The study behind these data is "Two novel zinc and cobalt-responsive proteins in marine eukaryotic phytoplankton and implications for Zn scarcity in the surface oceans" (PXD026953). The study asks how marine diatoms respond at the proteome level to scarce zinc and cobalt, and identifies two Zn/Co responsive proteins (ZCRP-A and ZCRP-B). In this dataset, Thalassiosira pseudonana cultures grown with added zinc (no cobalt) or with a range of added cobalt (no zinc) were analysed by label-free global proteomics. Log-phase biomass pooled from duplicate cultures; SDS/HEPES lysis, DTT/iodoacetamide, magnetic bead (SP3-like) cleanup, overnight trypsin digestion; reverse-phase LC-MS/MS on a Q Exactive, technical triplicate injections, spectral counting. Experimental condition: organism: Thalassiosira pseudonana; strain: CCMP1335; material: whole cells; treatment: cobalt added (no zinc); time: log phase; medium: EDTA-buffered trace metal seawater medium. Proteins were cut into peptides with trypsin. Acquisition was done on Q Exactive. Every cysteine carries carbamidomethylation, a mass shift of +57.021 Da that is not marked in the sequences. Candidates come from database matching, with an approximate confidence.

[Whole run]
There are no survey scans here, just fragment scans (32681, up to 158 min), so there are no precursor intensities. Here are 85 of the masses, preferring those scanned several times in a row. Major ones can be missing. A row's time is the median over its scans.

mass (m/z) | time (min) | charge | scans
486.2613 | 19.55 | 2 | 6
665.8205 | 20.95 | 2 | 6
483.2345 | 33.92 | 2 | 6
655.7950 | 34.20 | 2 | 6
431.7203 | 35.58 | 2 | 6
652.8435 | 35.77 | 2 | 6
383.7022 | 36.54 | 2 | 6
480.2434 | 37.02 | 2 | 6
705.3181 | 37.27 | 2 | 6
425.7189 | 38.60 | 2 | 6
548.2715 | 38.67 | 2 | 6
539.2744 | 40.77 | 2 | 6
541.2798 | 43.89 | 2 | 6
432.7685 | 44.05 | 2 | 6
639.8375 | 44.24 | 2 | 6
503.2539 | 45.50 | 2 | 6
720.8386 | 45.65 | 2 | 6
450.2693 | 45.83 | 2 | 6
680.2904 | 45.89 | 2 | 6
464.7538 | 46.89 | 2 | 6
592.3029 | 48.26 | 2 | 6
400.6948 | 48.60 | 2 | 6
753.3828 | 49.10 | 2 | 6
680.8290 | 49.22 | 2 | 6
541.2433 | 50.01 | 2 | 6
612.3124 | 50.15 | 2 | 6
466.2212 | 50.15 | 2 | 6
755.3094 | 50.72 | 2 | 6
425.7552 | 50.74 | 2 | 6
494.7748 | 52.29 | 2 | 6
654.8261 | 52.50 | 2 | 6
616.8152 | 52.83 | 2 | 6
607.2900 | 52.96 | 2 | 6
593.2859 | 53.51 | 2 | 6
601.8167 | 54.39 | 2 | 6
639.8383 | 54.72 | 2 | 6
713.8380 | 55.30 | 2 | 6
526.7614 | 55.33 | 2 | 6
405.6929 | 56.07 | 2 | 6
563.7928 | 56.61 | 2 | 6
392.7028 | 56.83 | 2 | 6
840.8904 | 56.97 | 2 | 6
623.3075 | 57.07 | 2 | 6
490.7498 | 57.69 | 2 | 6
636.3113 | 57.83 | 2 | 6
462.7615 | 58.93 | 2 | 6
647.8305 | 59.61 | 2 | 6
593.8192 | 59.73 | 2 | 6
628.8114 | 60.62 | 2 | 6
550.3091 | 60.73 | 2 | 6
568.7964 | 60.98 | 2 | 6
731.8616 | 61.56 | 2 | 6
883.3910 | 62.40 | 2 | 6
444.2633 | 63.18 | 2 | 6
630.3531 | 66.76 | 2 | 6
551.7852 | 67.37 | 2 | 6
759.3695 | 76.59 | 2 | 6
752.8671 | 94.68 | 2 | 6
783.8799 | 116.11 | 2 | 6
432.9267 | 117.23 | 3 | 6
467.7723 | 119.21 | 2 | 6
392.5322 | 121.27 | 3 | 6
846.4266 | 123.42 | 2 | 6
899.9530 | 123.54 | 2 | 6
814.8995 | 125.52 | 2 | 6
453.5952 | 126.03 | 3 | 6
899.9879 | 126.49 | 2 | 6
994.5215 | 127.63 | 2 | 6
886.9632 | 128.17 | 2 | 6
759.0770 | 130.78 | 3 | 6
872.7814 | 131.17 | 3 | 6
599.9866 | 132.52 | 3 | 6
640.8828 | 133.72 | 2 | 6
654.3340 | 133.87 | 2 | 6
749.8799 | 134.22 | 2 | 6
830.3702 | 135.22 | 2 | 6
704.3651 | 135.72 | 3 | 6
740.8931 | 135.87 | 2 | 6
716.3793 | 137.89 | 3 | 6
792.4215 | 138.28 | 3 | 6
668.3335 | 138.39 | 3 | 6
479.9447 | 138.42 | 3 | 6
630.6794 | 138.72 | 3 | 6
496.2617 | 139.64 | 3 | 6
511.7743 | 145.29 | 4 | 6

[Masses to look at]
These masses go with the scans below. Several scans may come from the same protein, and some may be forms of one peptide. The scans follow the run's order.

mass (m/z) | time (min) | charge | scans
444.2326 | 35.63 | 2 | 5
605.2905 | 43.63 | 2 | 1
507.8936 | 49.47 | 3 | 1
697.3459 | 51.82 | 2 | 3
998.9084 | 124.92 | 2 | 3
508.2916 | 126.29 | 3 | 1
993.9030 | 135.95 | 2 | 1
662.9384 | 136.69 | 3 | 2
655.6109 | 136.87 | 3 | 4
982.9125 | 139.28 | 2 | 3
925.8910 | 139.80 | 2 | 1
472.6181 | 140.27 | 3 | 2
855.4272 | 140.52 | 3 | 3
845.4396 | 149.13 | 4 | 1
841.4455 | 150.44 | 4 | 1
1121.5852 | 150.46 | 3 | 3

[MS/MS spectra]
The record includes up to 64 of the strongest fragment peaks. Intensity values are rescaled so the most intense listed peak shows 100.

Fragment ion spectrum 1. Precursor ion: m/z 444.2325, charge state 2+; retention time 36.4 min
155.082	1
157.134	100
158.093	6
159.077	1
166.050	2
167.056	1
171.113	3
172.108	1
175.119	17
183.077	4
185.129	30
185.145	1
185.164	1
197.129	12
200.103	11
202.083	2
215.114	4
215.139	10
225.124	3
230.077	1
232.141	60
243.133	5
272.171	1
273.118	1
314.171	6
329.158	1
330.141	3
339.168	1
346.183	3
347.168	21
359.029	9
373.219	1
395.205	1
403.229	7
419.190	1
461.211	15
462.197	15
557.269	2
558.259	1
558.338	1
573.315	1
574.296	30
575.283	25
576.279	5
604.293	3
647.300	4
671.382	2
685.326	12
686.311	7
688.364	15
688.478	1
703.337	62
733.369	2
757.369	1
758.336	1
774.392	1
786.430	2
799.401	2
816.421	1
What each peak is:
| m/z | ion |
|---|---|
| 175.119 | y1 +R |
| 232.141 | y2 +G |
| 347.168 | y3 +N[+0.9840] |
| 461.211 | y4 +N |
| 574.296 | y5 +L |
| 703.337 | y6 +E |
| 816.421 | y7 +I |
| 185.129 | b2 +AI |
| 314.171 | b3 +E |
| 158.093 | y1-NH3 |
| 215.114 | y2-NH3 |
| 329.158 | y3-H2O |
| 330.141 | y3-NH3 |
| 557.269 | y5-NH3 |
| 685.326 | y6-H2O |
| 686.311 | y6-NH3 |
| 799.401 | y7-NH3 |
| 157.134 | a2 |
| 202.083 | int NN[+0.9840]-CO |
| 215.139 | int IE-CO |
| 225.124 | int IE-H2O |
| 230.077 | int NN[+0.9840] |
| 243.133 | int IE |
Call: AIELNN[+0.9840]GR
Match confidence: high

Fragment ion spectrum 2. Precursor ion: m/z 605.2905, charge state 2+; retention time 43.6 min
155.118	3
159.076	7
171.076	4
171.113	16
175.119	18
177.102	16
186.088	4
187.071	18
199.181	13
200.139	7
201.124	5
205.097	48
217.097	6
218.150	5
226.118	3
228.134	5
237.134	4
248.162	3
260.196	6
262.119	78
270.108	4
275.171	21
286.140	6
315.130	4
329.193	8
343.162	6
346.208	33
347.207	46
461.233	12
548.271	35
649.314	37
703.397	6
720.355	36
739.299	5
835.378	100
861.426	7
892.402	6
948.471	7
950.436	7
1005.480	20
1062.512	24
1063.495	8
What each peak is:
| m/z | ion |
|---|---|
| 218.150 | y2 +AK |
| 275.171 | y3 +G |
| 346.208 | y4 +A |
| 461.233 | y5 +D |
| 548.271 | y6 +S |
| 649.314 | y7 +T |
| 720.355 | y8 +A |
| 835.378 | y9 +D |
| 948.471 | y10 +I |
| 1005.480 | y11 +G |
| 1062.512 | y12 +G |
| 205.097 | b2 +FG |
| 262.119 | b3 +G |
| 200.139 | y2-H2O |
| 201.124 | y2-NH3 |
| 177.102 | a2 |
| 159.076 | int DA-CO |
| 171.113 | int GI |
| 187.071 | int DA |
| 228.134 | int GGI |
| 286.140 | int GID |
| 315.130 | int DAGA |
| 343.162 | int GGID |
Call: FGGIDATSDAGAK
Match confidence: high

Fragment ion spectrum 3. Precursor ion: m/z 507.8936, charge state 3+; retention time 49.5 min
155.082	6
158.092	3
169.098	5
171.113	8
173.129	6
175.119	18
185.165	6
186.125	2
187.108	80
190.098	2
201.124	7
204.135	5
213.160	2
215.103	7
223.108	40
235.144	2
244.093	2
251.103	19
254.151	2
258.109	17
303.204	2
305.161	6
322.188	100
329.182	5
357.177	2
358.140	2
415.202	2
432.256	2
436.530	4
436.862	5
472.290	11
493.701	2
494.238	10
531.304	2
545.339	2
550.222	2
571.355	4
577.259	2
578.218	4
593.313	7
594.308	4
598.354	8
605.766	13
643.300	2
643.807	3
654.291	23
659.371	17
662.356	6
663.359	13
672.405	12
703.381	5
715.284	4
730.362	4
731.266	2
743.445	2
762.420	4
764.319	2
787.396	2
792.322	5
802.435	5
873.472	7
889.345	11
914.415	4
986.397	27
What each peak is:
| m/z | ion |
|---|---|
| 175.119 | y1 +R |
| 322.188 | y2 +F |
| 494.238 | y4 +GD |
| 593.313 | y5 +V |
| 730.362 | y6 +H |
| 577.259 | y10++ |
| 605.766 | y11++ +G |
| 654.291 | y12++ +P |
| 436.530 | y12+++ |
| 215.103 | b2 +DV |
| 792.322 | b8 |
| 158.092 | y1-NH3 |
| 305.161 | y2-NH3 |
| 357.177 | y6-NH3++ |
| 187.108 | a2 |
| 764.319 | a8 |
| 155.082 | int PG |
| 254.151 | int VPG |
| 578.218 | int PGTGNE[+21.9819] |
| 436.862 | y12+++ iso1 |
Call: DVPGTGNEHVGDFR + a sodium ion in place of a proton (+21.982 Da) (site open)
Match confidence: fairly high

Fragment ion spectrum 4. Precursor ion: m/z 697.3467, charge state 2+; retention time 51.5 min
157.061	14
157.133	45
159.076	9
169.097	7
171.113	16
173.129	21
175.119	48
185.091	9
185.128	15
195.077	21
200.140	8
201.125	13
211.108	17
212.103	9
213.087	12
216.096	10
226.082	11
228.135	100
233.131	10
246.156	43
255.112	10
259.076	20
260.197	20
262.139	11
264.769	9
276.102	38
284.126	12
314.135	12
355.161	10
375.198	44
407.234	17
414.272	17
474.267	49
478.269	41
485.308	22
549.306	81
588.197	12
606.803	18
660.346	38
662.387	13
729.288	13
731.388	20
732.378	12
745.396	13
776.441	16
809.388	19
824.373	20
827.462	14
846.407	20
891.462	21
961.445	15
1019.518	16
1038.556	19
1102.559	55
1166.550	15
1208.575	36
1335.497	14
What each peak is:
| m/z | ion |
|---|---|
| 260.197 | y2 +LK |
| 407.234 | y3 +M[+15.9949] |
| 478.269 | y4 +A |
| 549.306 | y5 +A |
| 662.387 | y6 +I |
| 776.441 | y7 +N |
| 891.462 | y8 +D |
| 1019.518 | y9 +Q |
| 1166.550 | y10 +M[+15.9949] |
| 228.135 | b2 +VQ |
| 414.272 | y4-CH4SO |
| 485.308 | y5-CH4SO |
| 827.462 | y8-CH4SO |
| 1102.559 | y10-CH4SO |
| 211.108 | b2-NH3 |
| 200.140 | a2 |
Call: VQM[+15.9949]QDNIAAM[+15.9949]LK
Match confidence: high

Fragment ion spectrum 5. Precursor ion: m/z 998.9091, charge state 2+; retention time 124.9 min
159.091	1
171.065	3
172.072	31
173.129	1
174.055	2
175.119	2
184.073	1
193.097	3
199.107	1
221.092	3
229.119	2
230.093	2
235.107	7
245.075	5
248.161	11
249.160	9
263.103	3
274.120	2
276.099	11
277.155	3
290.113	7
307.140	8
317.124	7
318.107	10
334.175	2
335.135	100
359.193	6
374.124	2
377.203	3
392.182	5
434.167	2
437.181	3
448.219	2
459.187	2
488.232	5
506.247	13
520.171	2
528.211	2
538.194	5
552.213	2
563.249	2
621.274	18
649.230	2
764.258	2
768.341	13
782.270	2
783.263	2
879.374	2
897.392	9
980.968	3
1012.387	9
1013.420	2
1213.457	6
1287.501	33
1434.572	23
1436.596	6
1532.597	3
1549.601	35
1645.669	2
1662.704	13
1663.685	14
What each peak is:
| m/z | ion |
|---|---|
| 248.161 | y2 +TK |
| 377.203 | y3 +E |
| 506.247 | y4 +E |
| 621.274 | y5 +D |
| 768.341 | y6 +F |
| 897.392 | y7 +E |
| 1287.501 | y10 +GW[+31.9898]D |
| 1434.572 | y11 +F |
| 1549.601 | y12 +D |
| 172.072 | b2 +NG |
| 335.135 | b3 +Y |
| 448.219 | b4 +I |
| 563.249 | b5 +D |
| 359.193 | y3-H2O |
| 488.232 | y4-H2O |
| 879.374 | y7-H2O |
| 1213.457 | y9-NH3 |
| 1645.669 | y13-NH3 |
| 317.124 | b3-H2O |
| 318.107 | b3-NH3 |
| 307.140 | a3 |
| 193.097 | int GY-CO |
| 221.092 | int GY |
| 229.119 | int ID |
| 235.107 | int DF-CO |
| 245.075 | int DE |
| 249.160 | int YI-CO |
| 263.103 | int DF |
| 276.099 | int GW[+31.9898] |
| 277.155 | int YI |
| 334.175 | int GYI |
| 392.182 | int YID |
| 520.171 | int GW[+31.9898]DE |
| 538.194 | int DFGW[+31.9898] |
| 159.091 | imm W |
Call: NGYIDFGW[+31.9898]DEFDEETK
Match confidence: fairly high

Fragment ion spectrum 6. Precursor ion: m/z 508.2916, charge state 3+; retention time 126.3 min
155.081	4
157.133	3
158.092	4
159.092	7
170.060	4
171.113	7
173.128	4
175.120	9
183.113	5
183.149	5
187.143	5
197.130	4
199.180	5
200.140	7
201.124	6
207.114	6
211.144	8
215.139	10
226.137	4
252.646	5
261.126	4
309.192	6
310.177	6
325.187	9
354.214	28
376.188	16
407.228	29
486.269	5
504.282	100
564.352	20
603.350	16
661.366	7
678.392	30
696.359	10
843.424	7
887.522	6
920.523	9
What each peak is:
| m/z | ion |
|---|---|
| 310.177 | y2 +YK |
| 407.228 | y3 +P |
| 504.282 | y4 +P |
| 252.646 | y4++ |
| 603.350 | y5 +V |
| 354.214 | b4 |
| 226.137 | b5++ +P |
| 564.352 | b6 +L |
| 678.392 | b7 +N |
| 920.523 | b9 +LE |
| 486.269 | y4-H2O |
| 661.366 | b7-NH3 |
| 155.081 | int GP |
| 183.149 | int PL-CO |
| 197.130 | int VP |
| 211.144 | int PL |
| 325.187 | int PLN |
Call: KGPAPLNLEVPPYK
Match confidence: high

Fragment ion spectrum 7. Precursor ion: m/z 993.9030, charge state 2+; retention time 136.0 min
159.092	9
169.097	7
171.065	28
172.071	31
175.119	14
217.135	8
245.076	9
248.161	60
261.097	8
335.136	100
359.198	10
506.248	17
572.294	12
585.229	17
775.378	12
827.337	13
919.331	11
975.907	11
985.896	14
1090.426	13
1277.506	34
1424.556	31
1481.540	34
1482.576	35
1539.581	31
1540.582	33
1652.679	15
Compared with scan 5, this peptide measures about 10.01 Da lighter. Recurring here: that scan's b2, b3, y2 and y4. Moved by the same mass: that scan's y10 to 1277.506, y11 to 1424.556, y12 to 1539.581.
What each peak is:
| m/z | ion |
|---|---|
| 248.161 | y2 +TK |
| 506.248 | y4 +EE |
| 1277.506 | y10 |
| 1424.556 | y11 +F |
| 1539.581 | y12 +D |
| 1652.679 | y13 +I |
| 172.071 | b2 +NG |
| 335.136 | b3 +Y |
| 1090.426 | b9 |
| 1481.540 | b12 +EFD |
| 359.198 | y3-H2O |
| 245.076 | int DE |
| 159.092 | imm W |
| 1540.582 | y12 iso1 |
Call: NGYIDFGWDEFDEETK with a sodium ion in place of a proton (+21.982 Da); the site is not settled
Match confidence: fairly high

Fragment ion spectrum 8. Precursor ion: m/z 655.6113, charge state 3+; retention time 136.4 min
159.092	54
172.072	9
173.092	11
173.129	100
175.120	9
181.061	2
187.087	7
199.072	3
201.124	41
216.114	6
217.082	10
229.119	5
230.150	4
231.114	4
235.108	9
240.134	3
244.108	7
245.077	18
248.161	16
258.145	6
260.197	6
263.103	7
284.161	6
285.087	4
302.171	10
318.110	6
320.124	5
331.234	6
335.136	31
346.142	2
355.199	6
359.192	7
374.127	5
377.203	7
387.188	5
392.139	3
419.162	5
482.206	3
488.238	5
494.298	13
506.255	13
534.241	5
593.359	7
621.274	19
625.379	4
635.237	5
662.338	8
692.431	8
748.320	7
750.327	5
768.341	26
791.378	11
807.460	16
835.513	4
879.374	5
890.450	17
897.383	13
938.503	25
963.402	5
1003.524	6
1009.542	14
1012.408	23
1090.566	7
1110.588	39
Relative to scan 7, the neutral mass is about 21.98 Da lighter. Shared peaks include scan 7's b2, b3 and y2.
What each peak is:
| m/z | ion |
|---|---|
| 248.161 | y2 +TK |
| 377.203 | y3 +E |
| 621.274 | y5 +DE |
| 768.341 | y6 +F |
| 897.383 | y7 +E |
| 1012.408 | y8 +D |
| 172.072 | b2 +NG |
| 335.136 | b3 +Y |
| 230.150 | y2-H2O |
| 359.192 | y3-H2O |
| 488.238 | y4-H2O |
| 750.327 | y6-H2O |
| 879.374 | y7-H2O |
| 318.110 | b3-NH3 |
| 320.124 | int DFG |
| 159.092 | imm W |
Call: NGYIDFGWDEFDEETK
Match confidence: high

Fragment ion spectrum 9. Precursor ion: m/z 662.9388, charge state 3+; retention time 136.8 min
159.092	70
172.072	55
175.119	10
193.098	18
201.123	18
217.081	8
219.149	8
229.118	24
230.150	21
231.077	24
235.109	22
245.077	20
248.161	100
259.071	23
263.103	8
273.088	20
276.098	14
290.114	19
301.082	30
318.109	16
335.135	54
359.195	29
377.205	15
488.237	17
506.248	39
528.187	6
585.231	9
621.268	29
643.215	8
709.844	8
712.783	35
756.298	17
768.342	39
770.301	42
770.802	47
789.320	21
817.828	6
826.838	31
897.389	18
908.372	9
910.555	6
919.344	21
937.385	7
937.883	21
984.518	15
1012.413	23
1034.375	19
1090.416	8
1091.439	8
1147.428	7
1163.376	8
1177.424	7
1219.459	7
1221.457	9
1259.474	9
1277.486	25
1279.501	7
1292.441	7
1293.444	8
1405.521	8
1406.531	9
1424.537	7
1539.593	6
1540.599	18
The same neutral mass as scan 7, at another charge. Shared peaks include scan 7's b2, b3, b9, y2, y4, y10, y11 and y12.
What each peak is:
| m/z | ion |
|---|---|
| 248.161 | y2 +TK |
| 377.205 | y3 +E |
| 506.248 | y4 +E |
| 621.268 | y5 +D |
| 768.342 | y6 +F |
| 897.389 | y7 +E |
| 1034.375 | y8 +D[+21.9819] |
| 1277.486 | y10 +GW |
| 1424.537 | y11 +F |
| 712.783 | y11++ |
| 1539.593 | y12 +D |
| 770.301 | y12++ |
| 826.838 | y13++ +I |
| 908.372 | y14++ +Y |
| 172.072 | b2 +NG |
| 335.135 | b3 +Y |
| 1090.416 | b9 |
| 1219.459 | b10 +E |
| 230.150 | y2-H2O |
| 359.195 | y3-H2O |
| 488.237 | y4-H2O |
| 1259.474 | y10-H2O |
| 1406.531 | y11-H2O |
| 817.828 | y13-H2O++ |
| 318.109 | b3-NH3 |
| 201.123 | int ID-CO |
| 217.081 | int DE-CO |
| 229.118 | int ID |
| 235.109 | int DF-CO |
| 245.077 | int DE |
| 263.103 | int DF |
| 528.187 | int FGWD[+21.9819] |
| 159.092 | imm W |
| 770.802 | y12++ iso1 |
Call: NGYIDFGWDEFDEETK with a sodium ion in place of a proton (+21.982 Da); the site is not settled
Match confidence: fairly high

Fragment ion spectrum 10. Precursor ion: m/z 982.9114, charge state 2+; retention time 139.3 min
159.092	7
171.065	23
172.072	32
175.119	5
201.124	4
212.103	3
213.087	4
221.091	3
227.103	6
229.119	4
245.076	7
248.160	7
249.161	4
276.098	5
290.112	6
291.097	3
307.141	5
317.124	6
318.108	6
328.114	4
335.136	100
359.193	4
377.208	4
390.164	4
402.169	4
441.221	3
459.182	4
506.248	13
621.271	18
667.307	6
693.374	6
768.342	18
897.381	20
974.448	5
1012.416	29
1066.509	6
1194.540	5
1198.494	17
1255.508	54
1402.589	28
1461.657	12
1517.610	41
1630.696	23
The same neutral mass as scan 8, at another charge, but 3 min later. The peaks in common include that scan's b2, b3, y2, y3, y5, y6, y7 and y8.
What each peak is:
| m/z | ion |
|---|---|
| 248.160 | y2 +TK |
| 377.208 | y3 +E |
| 506.248 | y4 +E |
| 621.271 | y5 +D |
| 768.342 | y6 +F |
| 897.381 | y7 +E |
| 1012.416 | y8 +D |
| 1198.494 | y9 +W |
| 1255.508 | y10 +G |
| 1402.589 | y11 +F |
| 1517.610 | y12 +D |
| 1630.696 | y13 +I |
| 172.072 | b2 +NG |
| 335.136 | b3 +Y |
| 359.193 | y3-H2O |
| 317.124 | b3-H2O |
| 318.108 | b3-NH3 |
| 307.141 | a3 |
| 201.124 | int ID-CO |
| 221.091 | int GY |
| 229.119 | int ID |
| 245.076 | int DE |
| 159.092 | imm W |
Call: NGYIDFGWDEFDEETK
Match confidence: high

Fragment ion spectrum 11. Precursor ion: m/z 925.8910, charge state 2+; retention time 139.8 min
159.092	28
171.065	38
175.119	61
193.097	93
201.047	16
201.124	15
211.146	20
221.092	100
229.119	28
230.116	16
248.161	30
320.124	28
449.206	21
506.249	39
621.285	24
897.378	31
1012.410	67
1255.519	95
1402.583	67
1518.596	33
Against scan 10, this peptide measures about 114.04 Da lighter. Recurring here: that scan's y2, y4, y5, y7, y8, y10 and y11. Shifted by that mass: scan 10's b3 to 221.092 (b2 here).
What each peak is:
| m/z | ion |
|---|---|
| 248.161 | y2 +TK |
| 506.249 | y4 +EE |
| 621.285 | y5 +D |
| 897.378 | y7 +EF |
| 1012.410 | y8 +D |
| 1255.519 | y10 +GW |
| 1402.583 | y11 +F |
| 221.092 | b2 +GY |
| 449.206 | b4 +ID |
| 193.097 | a2 |
| 201.124 | int ID-CO |
| 229.119 | int ID |
| 320.124 | int DFG |
| 159.092 | imm W |
Call: GYIDFGWDEFDEETK
Match confidence: high

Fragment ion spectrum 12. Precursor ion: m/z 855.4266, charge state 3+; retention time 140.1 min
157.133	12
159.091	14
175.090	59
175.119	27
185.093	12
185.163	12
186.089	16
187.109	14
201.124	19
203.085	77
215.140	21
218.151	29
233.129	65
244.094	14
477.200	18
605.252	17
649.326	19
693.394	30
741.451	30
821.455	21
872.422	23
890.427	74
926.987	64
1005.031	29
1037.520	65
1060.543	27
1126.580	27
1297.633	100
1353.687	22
What each peak is:
| m/z | ion |
|---|---|
| 218.151 | y2 +AK |
| 693.394 | y6 |
| 821.455 | y7 +Q |
| 1037.520 | y9 +SE |
| 1297.633 | y11 +PY |
| 649.326 | y11++ |
| 890.427 | b8 |
| 201.124 | y2-NH3 |
| 872.422 | b8-H2O |
| 477.200 | int M[+15.9949]LTD |
Call: TAIQM[+15.9949]LTDLYTPYSEQFSLQAK
Match confidence: fairly high

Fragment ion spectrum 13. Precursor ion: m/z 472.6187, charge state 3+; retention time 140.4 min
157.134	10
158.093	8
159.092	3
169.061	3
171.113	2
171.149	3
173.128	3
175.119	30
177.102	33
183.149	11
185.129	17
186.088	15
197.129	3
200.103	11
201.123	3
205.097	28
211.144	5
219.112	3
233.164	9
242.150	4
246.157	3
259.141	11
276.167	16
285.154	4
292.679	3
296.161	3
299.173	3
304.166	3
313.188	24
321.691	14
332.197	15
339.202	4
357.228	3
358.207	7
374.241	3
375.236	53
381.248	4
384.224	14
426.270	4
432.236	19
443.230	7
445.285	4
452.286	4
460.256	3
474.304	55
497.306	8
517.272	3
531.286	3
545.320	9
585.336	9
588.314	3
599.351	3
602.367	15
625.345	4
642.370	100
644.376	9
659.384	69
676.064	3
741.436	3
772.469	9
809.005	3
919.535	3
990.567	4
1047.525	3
What each peak is:
| m/z | ion |
|---|---|
| 175.119 | y1 +R |
| 276.167 | y2 +T |
| 375.236 | y3 +V |
| 474.304 | y4 +V |
| 602.367 | y5 +Q |
| 659.384 | y6 +G |
| 772.469 | y7 +L |
| 919.535 | y8 +F |
| 990.567 | y9 +A |
| 185.129 | b2 +IA |
| 313.188 | b3 +Q |
| 426.270 | b4 +L |
| 497.306 | b5 +A |
| 644.376 | b6 +F |
| 158.093 | y1-NH3 |
| 259.141 | y2-NH3 |
| 357.228 | y3-H2O |
| 358.207 | y3-NH3 |
| 585.336 | y5-NH3 |
| 292.679 | y5-H2O++ |
| 296.161 | b3-NH3 |
| 157.134 | a2 |
| 171.113 | int LG |
| 173.128 | int VT-CO |
| 186.088 | int GQ |
| 200.103 | int AQ |
| 201.123 | int VT |
| 219.112 | int AF |
| 242.150 | int QL |
| 285.154 | int GQV |
| 299.173 | int LGQ |
| 332.197 | int LAF |
| 384.224 | int AQLA |
| 445.285 | int LAFL |
| 460.256 | int QLAF |
Call: IAQLAFLGQVVTR
Match confidence: high

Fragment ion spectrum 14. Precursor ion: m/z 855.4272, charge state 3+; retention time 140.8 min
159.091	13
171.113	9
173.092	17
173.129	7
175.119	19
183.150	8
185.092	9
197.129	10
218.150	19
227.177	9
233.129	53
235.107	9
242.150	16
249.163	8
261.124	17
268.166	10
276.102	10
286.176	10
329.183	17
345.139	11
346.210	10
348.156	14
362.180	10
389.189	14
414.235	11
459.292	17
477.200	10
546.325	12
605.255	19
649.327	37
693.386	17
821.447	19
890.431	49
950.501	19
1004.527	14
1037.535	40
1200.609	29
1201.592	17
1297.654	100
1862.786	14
The same precursor as scan 12. Shared peaks include scan 12's b8, y2, y6, y7, y9, y11 and y11++.
What each peak is:
| m/z | ion |
|---|---|
| 218.150 | y2 +AK |
| 346.210 | y3 +Q |
| 459.292 | y4 +L |
| 546.325 | y5 +S |
| 693.386 | y6 +F |
| 821.447 | y7 +Q |
| 950.501 | y8 +E |
| 1037.535 | y9 +S |
| 1200.609 | y10 +Y |
| 1297.654 | y11 +P |
| 649.327 | y11++ |
| 173.092 | b2 +TA |
| 286.176 | b3 +I |
| 414.235 | b4 +Q |
| 890.431 | b8 |
| 329.183 | y3-NH3 |
| 268.166 | b3-H2O |
| 233.129 | int PY-CO |
| 235.107 | int FS |
| 242.150 | int IQ |
| 261.124 | int PY |
| 276.102 | int QM[+15.9949] |
| 345.139 | int SEQ |
| 348.156 | int PYS |
| 477.200 | int M[+15.9949]LTD |
| 605.255 | int PYSEQ |
Call: TAIQM[+15.9949]LTDLYTPYSEQFSLQAK
Match confidence: high

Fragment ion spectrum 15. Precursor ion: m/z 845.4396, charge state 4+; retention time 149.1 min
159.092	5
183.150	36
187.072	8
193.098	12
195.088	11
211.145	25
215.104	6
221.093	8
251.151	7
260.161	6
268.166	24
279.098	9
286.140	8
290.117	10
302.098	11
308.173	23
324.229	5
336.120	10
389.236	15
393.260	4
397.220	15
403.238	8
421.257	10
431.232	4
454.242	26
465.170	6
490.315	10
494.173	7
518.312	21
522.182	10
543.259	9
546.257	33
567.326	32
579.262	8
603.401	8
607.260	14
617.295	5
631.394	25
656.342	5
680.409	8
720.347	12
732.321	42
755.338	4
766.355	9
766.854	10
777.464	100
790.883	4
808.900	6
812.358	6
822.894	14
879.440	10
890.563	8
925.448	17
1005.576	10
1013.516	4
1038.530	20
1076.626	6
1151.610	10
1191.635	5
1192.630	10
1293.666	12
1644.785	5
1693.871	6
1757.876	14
What each peak is:
| m/z | ion |
|---|---|
| 260.161 | y2 +LQ |
| 397.220 | y3 +H |
| 454.242 | y4 +G |
| 567.326 | y5 +I |
| 680.409 | y6 +I |
| 777.464 | y7 +P |
| 389.236 | y7++ |
| 1005.576 | y9 +DL |
| 1076.626 | y10 +A |
| 1191.635 | y11 +D |
| 494.173 | b5 |
| 607.260 | b6 +I |
| 720.347 | b7 +L |
| 766.355 | b14++ |
| 1644.785 | b15 +I |
| 822.894 | b15++ |
| 1757.876 | b16 +I |
| 879.440 | b16++ |
| 1693.871 | b16-CH4SO |
| 579.262 | a6 |
| 268.166 | int PLG |
| 302.098 | int DAD |
| 308.173 | int IGH |
| 324.229 | int IIP |
| 336.120 | int GYD |
| 421.257 | int IIGH |
| 431.232 | int LGLM[+15.9949] |
| 518.312 | int PIIGH |
| 546.257 | int PLGYD |
| 617.295 | int PLGYDA |
| 631.394 | int PIIGHL |
| 766.854 | b14++ iso1 |
Call: AAMM[+31.9898]GILGLM[+15.9949]VHEEIIPLGYDADLPIIGHLQ
Match confidence: low
Could also be: AAM[+31.9898]MGILGLM[+15.9949]VHEEIIPLGYDADLPIIGHLQ (very low)
The peaks do not settle the modification site.

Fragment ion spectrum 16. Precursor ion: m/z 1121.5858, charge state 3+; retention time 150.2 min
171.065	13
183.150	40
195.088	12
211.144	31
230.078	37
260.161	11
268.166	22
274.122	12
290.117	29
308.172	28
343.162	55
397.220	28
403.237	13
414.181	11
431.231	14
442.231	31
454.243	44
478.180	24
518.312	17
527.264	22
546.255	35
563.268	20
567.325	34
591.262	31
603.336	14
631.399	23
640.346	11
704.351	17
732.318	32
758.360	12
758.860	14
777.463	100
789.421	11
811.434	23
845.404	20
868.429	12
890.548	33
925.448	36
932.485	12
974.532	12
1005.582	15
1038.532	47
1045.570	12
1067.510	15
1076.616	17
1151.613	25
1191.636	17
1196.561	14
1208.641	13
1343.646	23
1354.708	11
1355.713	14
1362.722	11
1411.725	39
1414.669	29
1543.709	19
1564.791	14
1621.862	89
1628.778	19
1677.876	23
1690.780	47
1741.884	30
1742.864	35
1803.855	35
What each peak is:
| m/z | ion |
|---|---|
| 260.161 | y2 +LQ |
| 397.220 | y3 +H |
| 454.243 | y4 +G |
| 567.325 | y5 +I |
| 777.463 | y7 +PI |
| 890.548 | y8 +L |
| 1005.582 | y9 +D |
| 1076.616 | y10 +A |
| 1191.636 | y11 +D |
| 1354.708 | y12 +Y |
| 1411.725 | y13 +G |
| 1621.862 | y15 +PL |
| 811.434 | y15++ |
| 290.117 | b3 +AAM[+15.9949] |
| 478.180 | b5 +MG |
| 591.262 | b6 +I |
| 704.351 | b7 +L |
| 758.360 | b14++ |
| 1628.778 | b15 +I |
| 1741.884 | b16 +I |
| 414.181 | b5-CH4SO |
| 527.264 | b6-CH4SO |
| 640.346 | b7-CH4SO |
| 1564.791 | b15-CH4SO |
| 1677.876 | b16-CH4SO |
| 563.268 | a6 |
| 268.166 | int PLG |
| 308.172 | int IGH |
| 431.231 | int LGLM[+15.9949] |
| 518.312 | int PIIGH |
| 546.255 | int PLGYD |
| 758.860 | b14++ iso1 |
| 1355.713 | y12 iso1 |
Call: AAM[+15.9949]MGILGLM[+15.9949]VHEEIIPLGYDADLPIIGHLQ
Match confidence: low
Could also be: AAMM[+15.9949]GILGLM[+15.9949]VHEEIIPLGYDADLPIIGHLQ (very low)
The peaks do not settle the modification site.

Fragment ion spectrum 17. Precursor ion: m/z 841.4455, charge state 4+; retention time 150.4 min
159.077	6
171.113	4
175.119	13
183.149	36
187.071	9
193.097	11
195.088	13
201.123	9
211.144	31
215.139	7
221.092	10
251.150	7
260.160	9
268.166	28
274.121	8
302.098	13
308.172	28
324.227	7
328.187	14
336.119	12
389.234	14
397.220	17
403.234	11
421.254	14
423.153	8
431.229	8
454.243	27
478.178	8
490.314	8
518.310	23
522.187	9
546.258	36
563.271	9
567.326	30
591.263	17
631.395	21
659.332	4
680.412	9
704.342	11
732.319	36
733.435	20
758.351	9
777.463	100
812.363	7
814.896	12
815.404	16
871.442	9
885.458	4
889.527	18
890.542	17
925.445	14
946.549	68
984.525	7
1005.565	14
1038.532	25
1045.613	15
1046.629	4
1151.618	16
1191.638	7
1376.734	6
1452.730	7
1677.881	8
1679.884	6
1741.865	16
What each peak is:
| m/z | ion |
|---|---|
| 260.160 | y2 +LQ |
| 397.220 | y3 +H |
| 454.243 | y4 +G |
| 567.326 | y5 +I |
| 680.412 | y6 +I |
| 777.463 | y7 +P |
| 389.234 | y7++ |
| 890.542 | y8 +L |
| 1005.565 | y9 +D |
| 1191.638 | y11 +DA |
| 274.121 | b3 +AAM |
| 478.178 | b5 +M[+15.9949]G |
| 591.263 | b6 +I |
| 704.342 | b7 +L |
| 758.351 | b14++ |
| 814.896 | b15++ +I |
| 1741.865 | b16 +I |
| 871.442 | b16++ |
| 1677.881 | b16-CH4SO |
| 563.271 | a6 |
| 268.166 | int PLG |
| 302.098 | int DAD |
| 308.172 | int IGH |
| 324.227 | int IIP |
| 336.119 | int GYD |
| 421.254 | int IIGH |
| 431.229 | int M[+15.9949]GIL |
| 518.310 | int PIIGH |
| 546.258 | int PLGYD |
| 631.395 | int PIIGHL |
| 815.404 | b15++ iso1 |
Call: AAMM[+15.9949]GILGLM[+15.9949]VHEEIIPLGYDADLPIIGHLQ
Match confidence: fairly high

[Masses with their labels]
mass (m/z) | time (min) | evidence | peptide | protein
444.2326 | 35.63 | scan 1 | AIELNN[+0.9840]GR | Lhcf8
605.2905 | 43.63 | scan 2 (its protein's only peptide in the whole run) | FGGIDATSDAGAK | Sterol-c-methyltransferase (B8CCA1) (rests on one peptide)
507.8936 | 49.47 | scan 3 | DVPGTGNEHVGDFR with a sodium ion in place of a proton (+21.982 Da) (unlocalised) | Lhcf8
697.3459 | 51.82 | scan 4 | VQM[+15.9949]QDNIAAM[+15.9949]LK | Synaptobrevin (B8C8V5)
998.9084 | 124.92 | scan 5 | NGYIDFGW[+31.9898]DEFDEETK | Lhcf8
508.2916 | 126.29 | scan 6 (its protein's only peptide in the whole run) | KGPAPLNLEVPPYK | risp1 (rests on one peptide)
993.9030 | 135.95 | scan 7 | NGYIDFGWDEFDEETK with a sodium ion in place of a proton (+21.982 Da) (unlocalised) | Lhcf8
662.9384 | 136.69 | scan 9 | NGYIDFGWDEFDEETK with a sodium ion in place of a proton (+21.982 Da) (unlocalised) | Lhcf8
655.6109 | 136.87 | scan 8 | NGYIDFGWDEFDEETK | Lhcf8
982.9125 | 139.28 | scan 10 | NGYIDFGWDEFDEETK | Lhcf8
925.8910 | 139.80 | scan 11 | GYIDFGWDEFDEETK | Lhcf8
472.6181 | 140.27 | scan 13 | IAQLAFLGQVVTR | Lhcf8
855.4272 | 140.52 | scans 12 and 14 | TAIQM[+15.9949]LTDLYTPYSEQFSLQAK | Synaptobrevin (B8C8V5)
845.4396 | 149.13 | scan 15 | AAMM[+31.9898]GILGLM[+15.9949]VHEEIIPLGYDADLPIIGHLQ (site uncertain) | Lhcf8
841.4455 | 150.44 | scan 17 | AAMM[+15.9949]GILGLM[+15.9949]VHEEIIPLGYDADLPIIGHLQ | Lhcf8
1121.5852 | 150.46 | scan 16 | AAM[+15.9949]MGILGLM[+15.9949]VHEEIIPLGYDADLPIIGHLQ (site uncertain) | Lhcf8

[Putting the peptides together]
- Scans 1, 3, 5, 7, 8, 9, 10, 11, 13, 15, 16 and 17: 6 peptides of Fucoxanthin chlorophyll a/c protein 8 (Lhcf8, B8C261, Thalassiosira pseudonana). These scans cover residues 119-131, 185-214 and 219-257 of its 257 residues.
- Scans 4, 12 and 14: 2 peptides of Synaptobrevin (THAPSDRAFT_263742, B8C8V5, Thalassiosira pseudonana). These scans cover residues 6-27 and 70-81 of its 159 residues.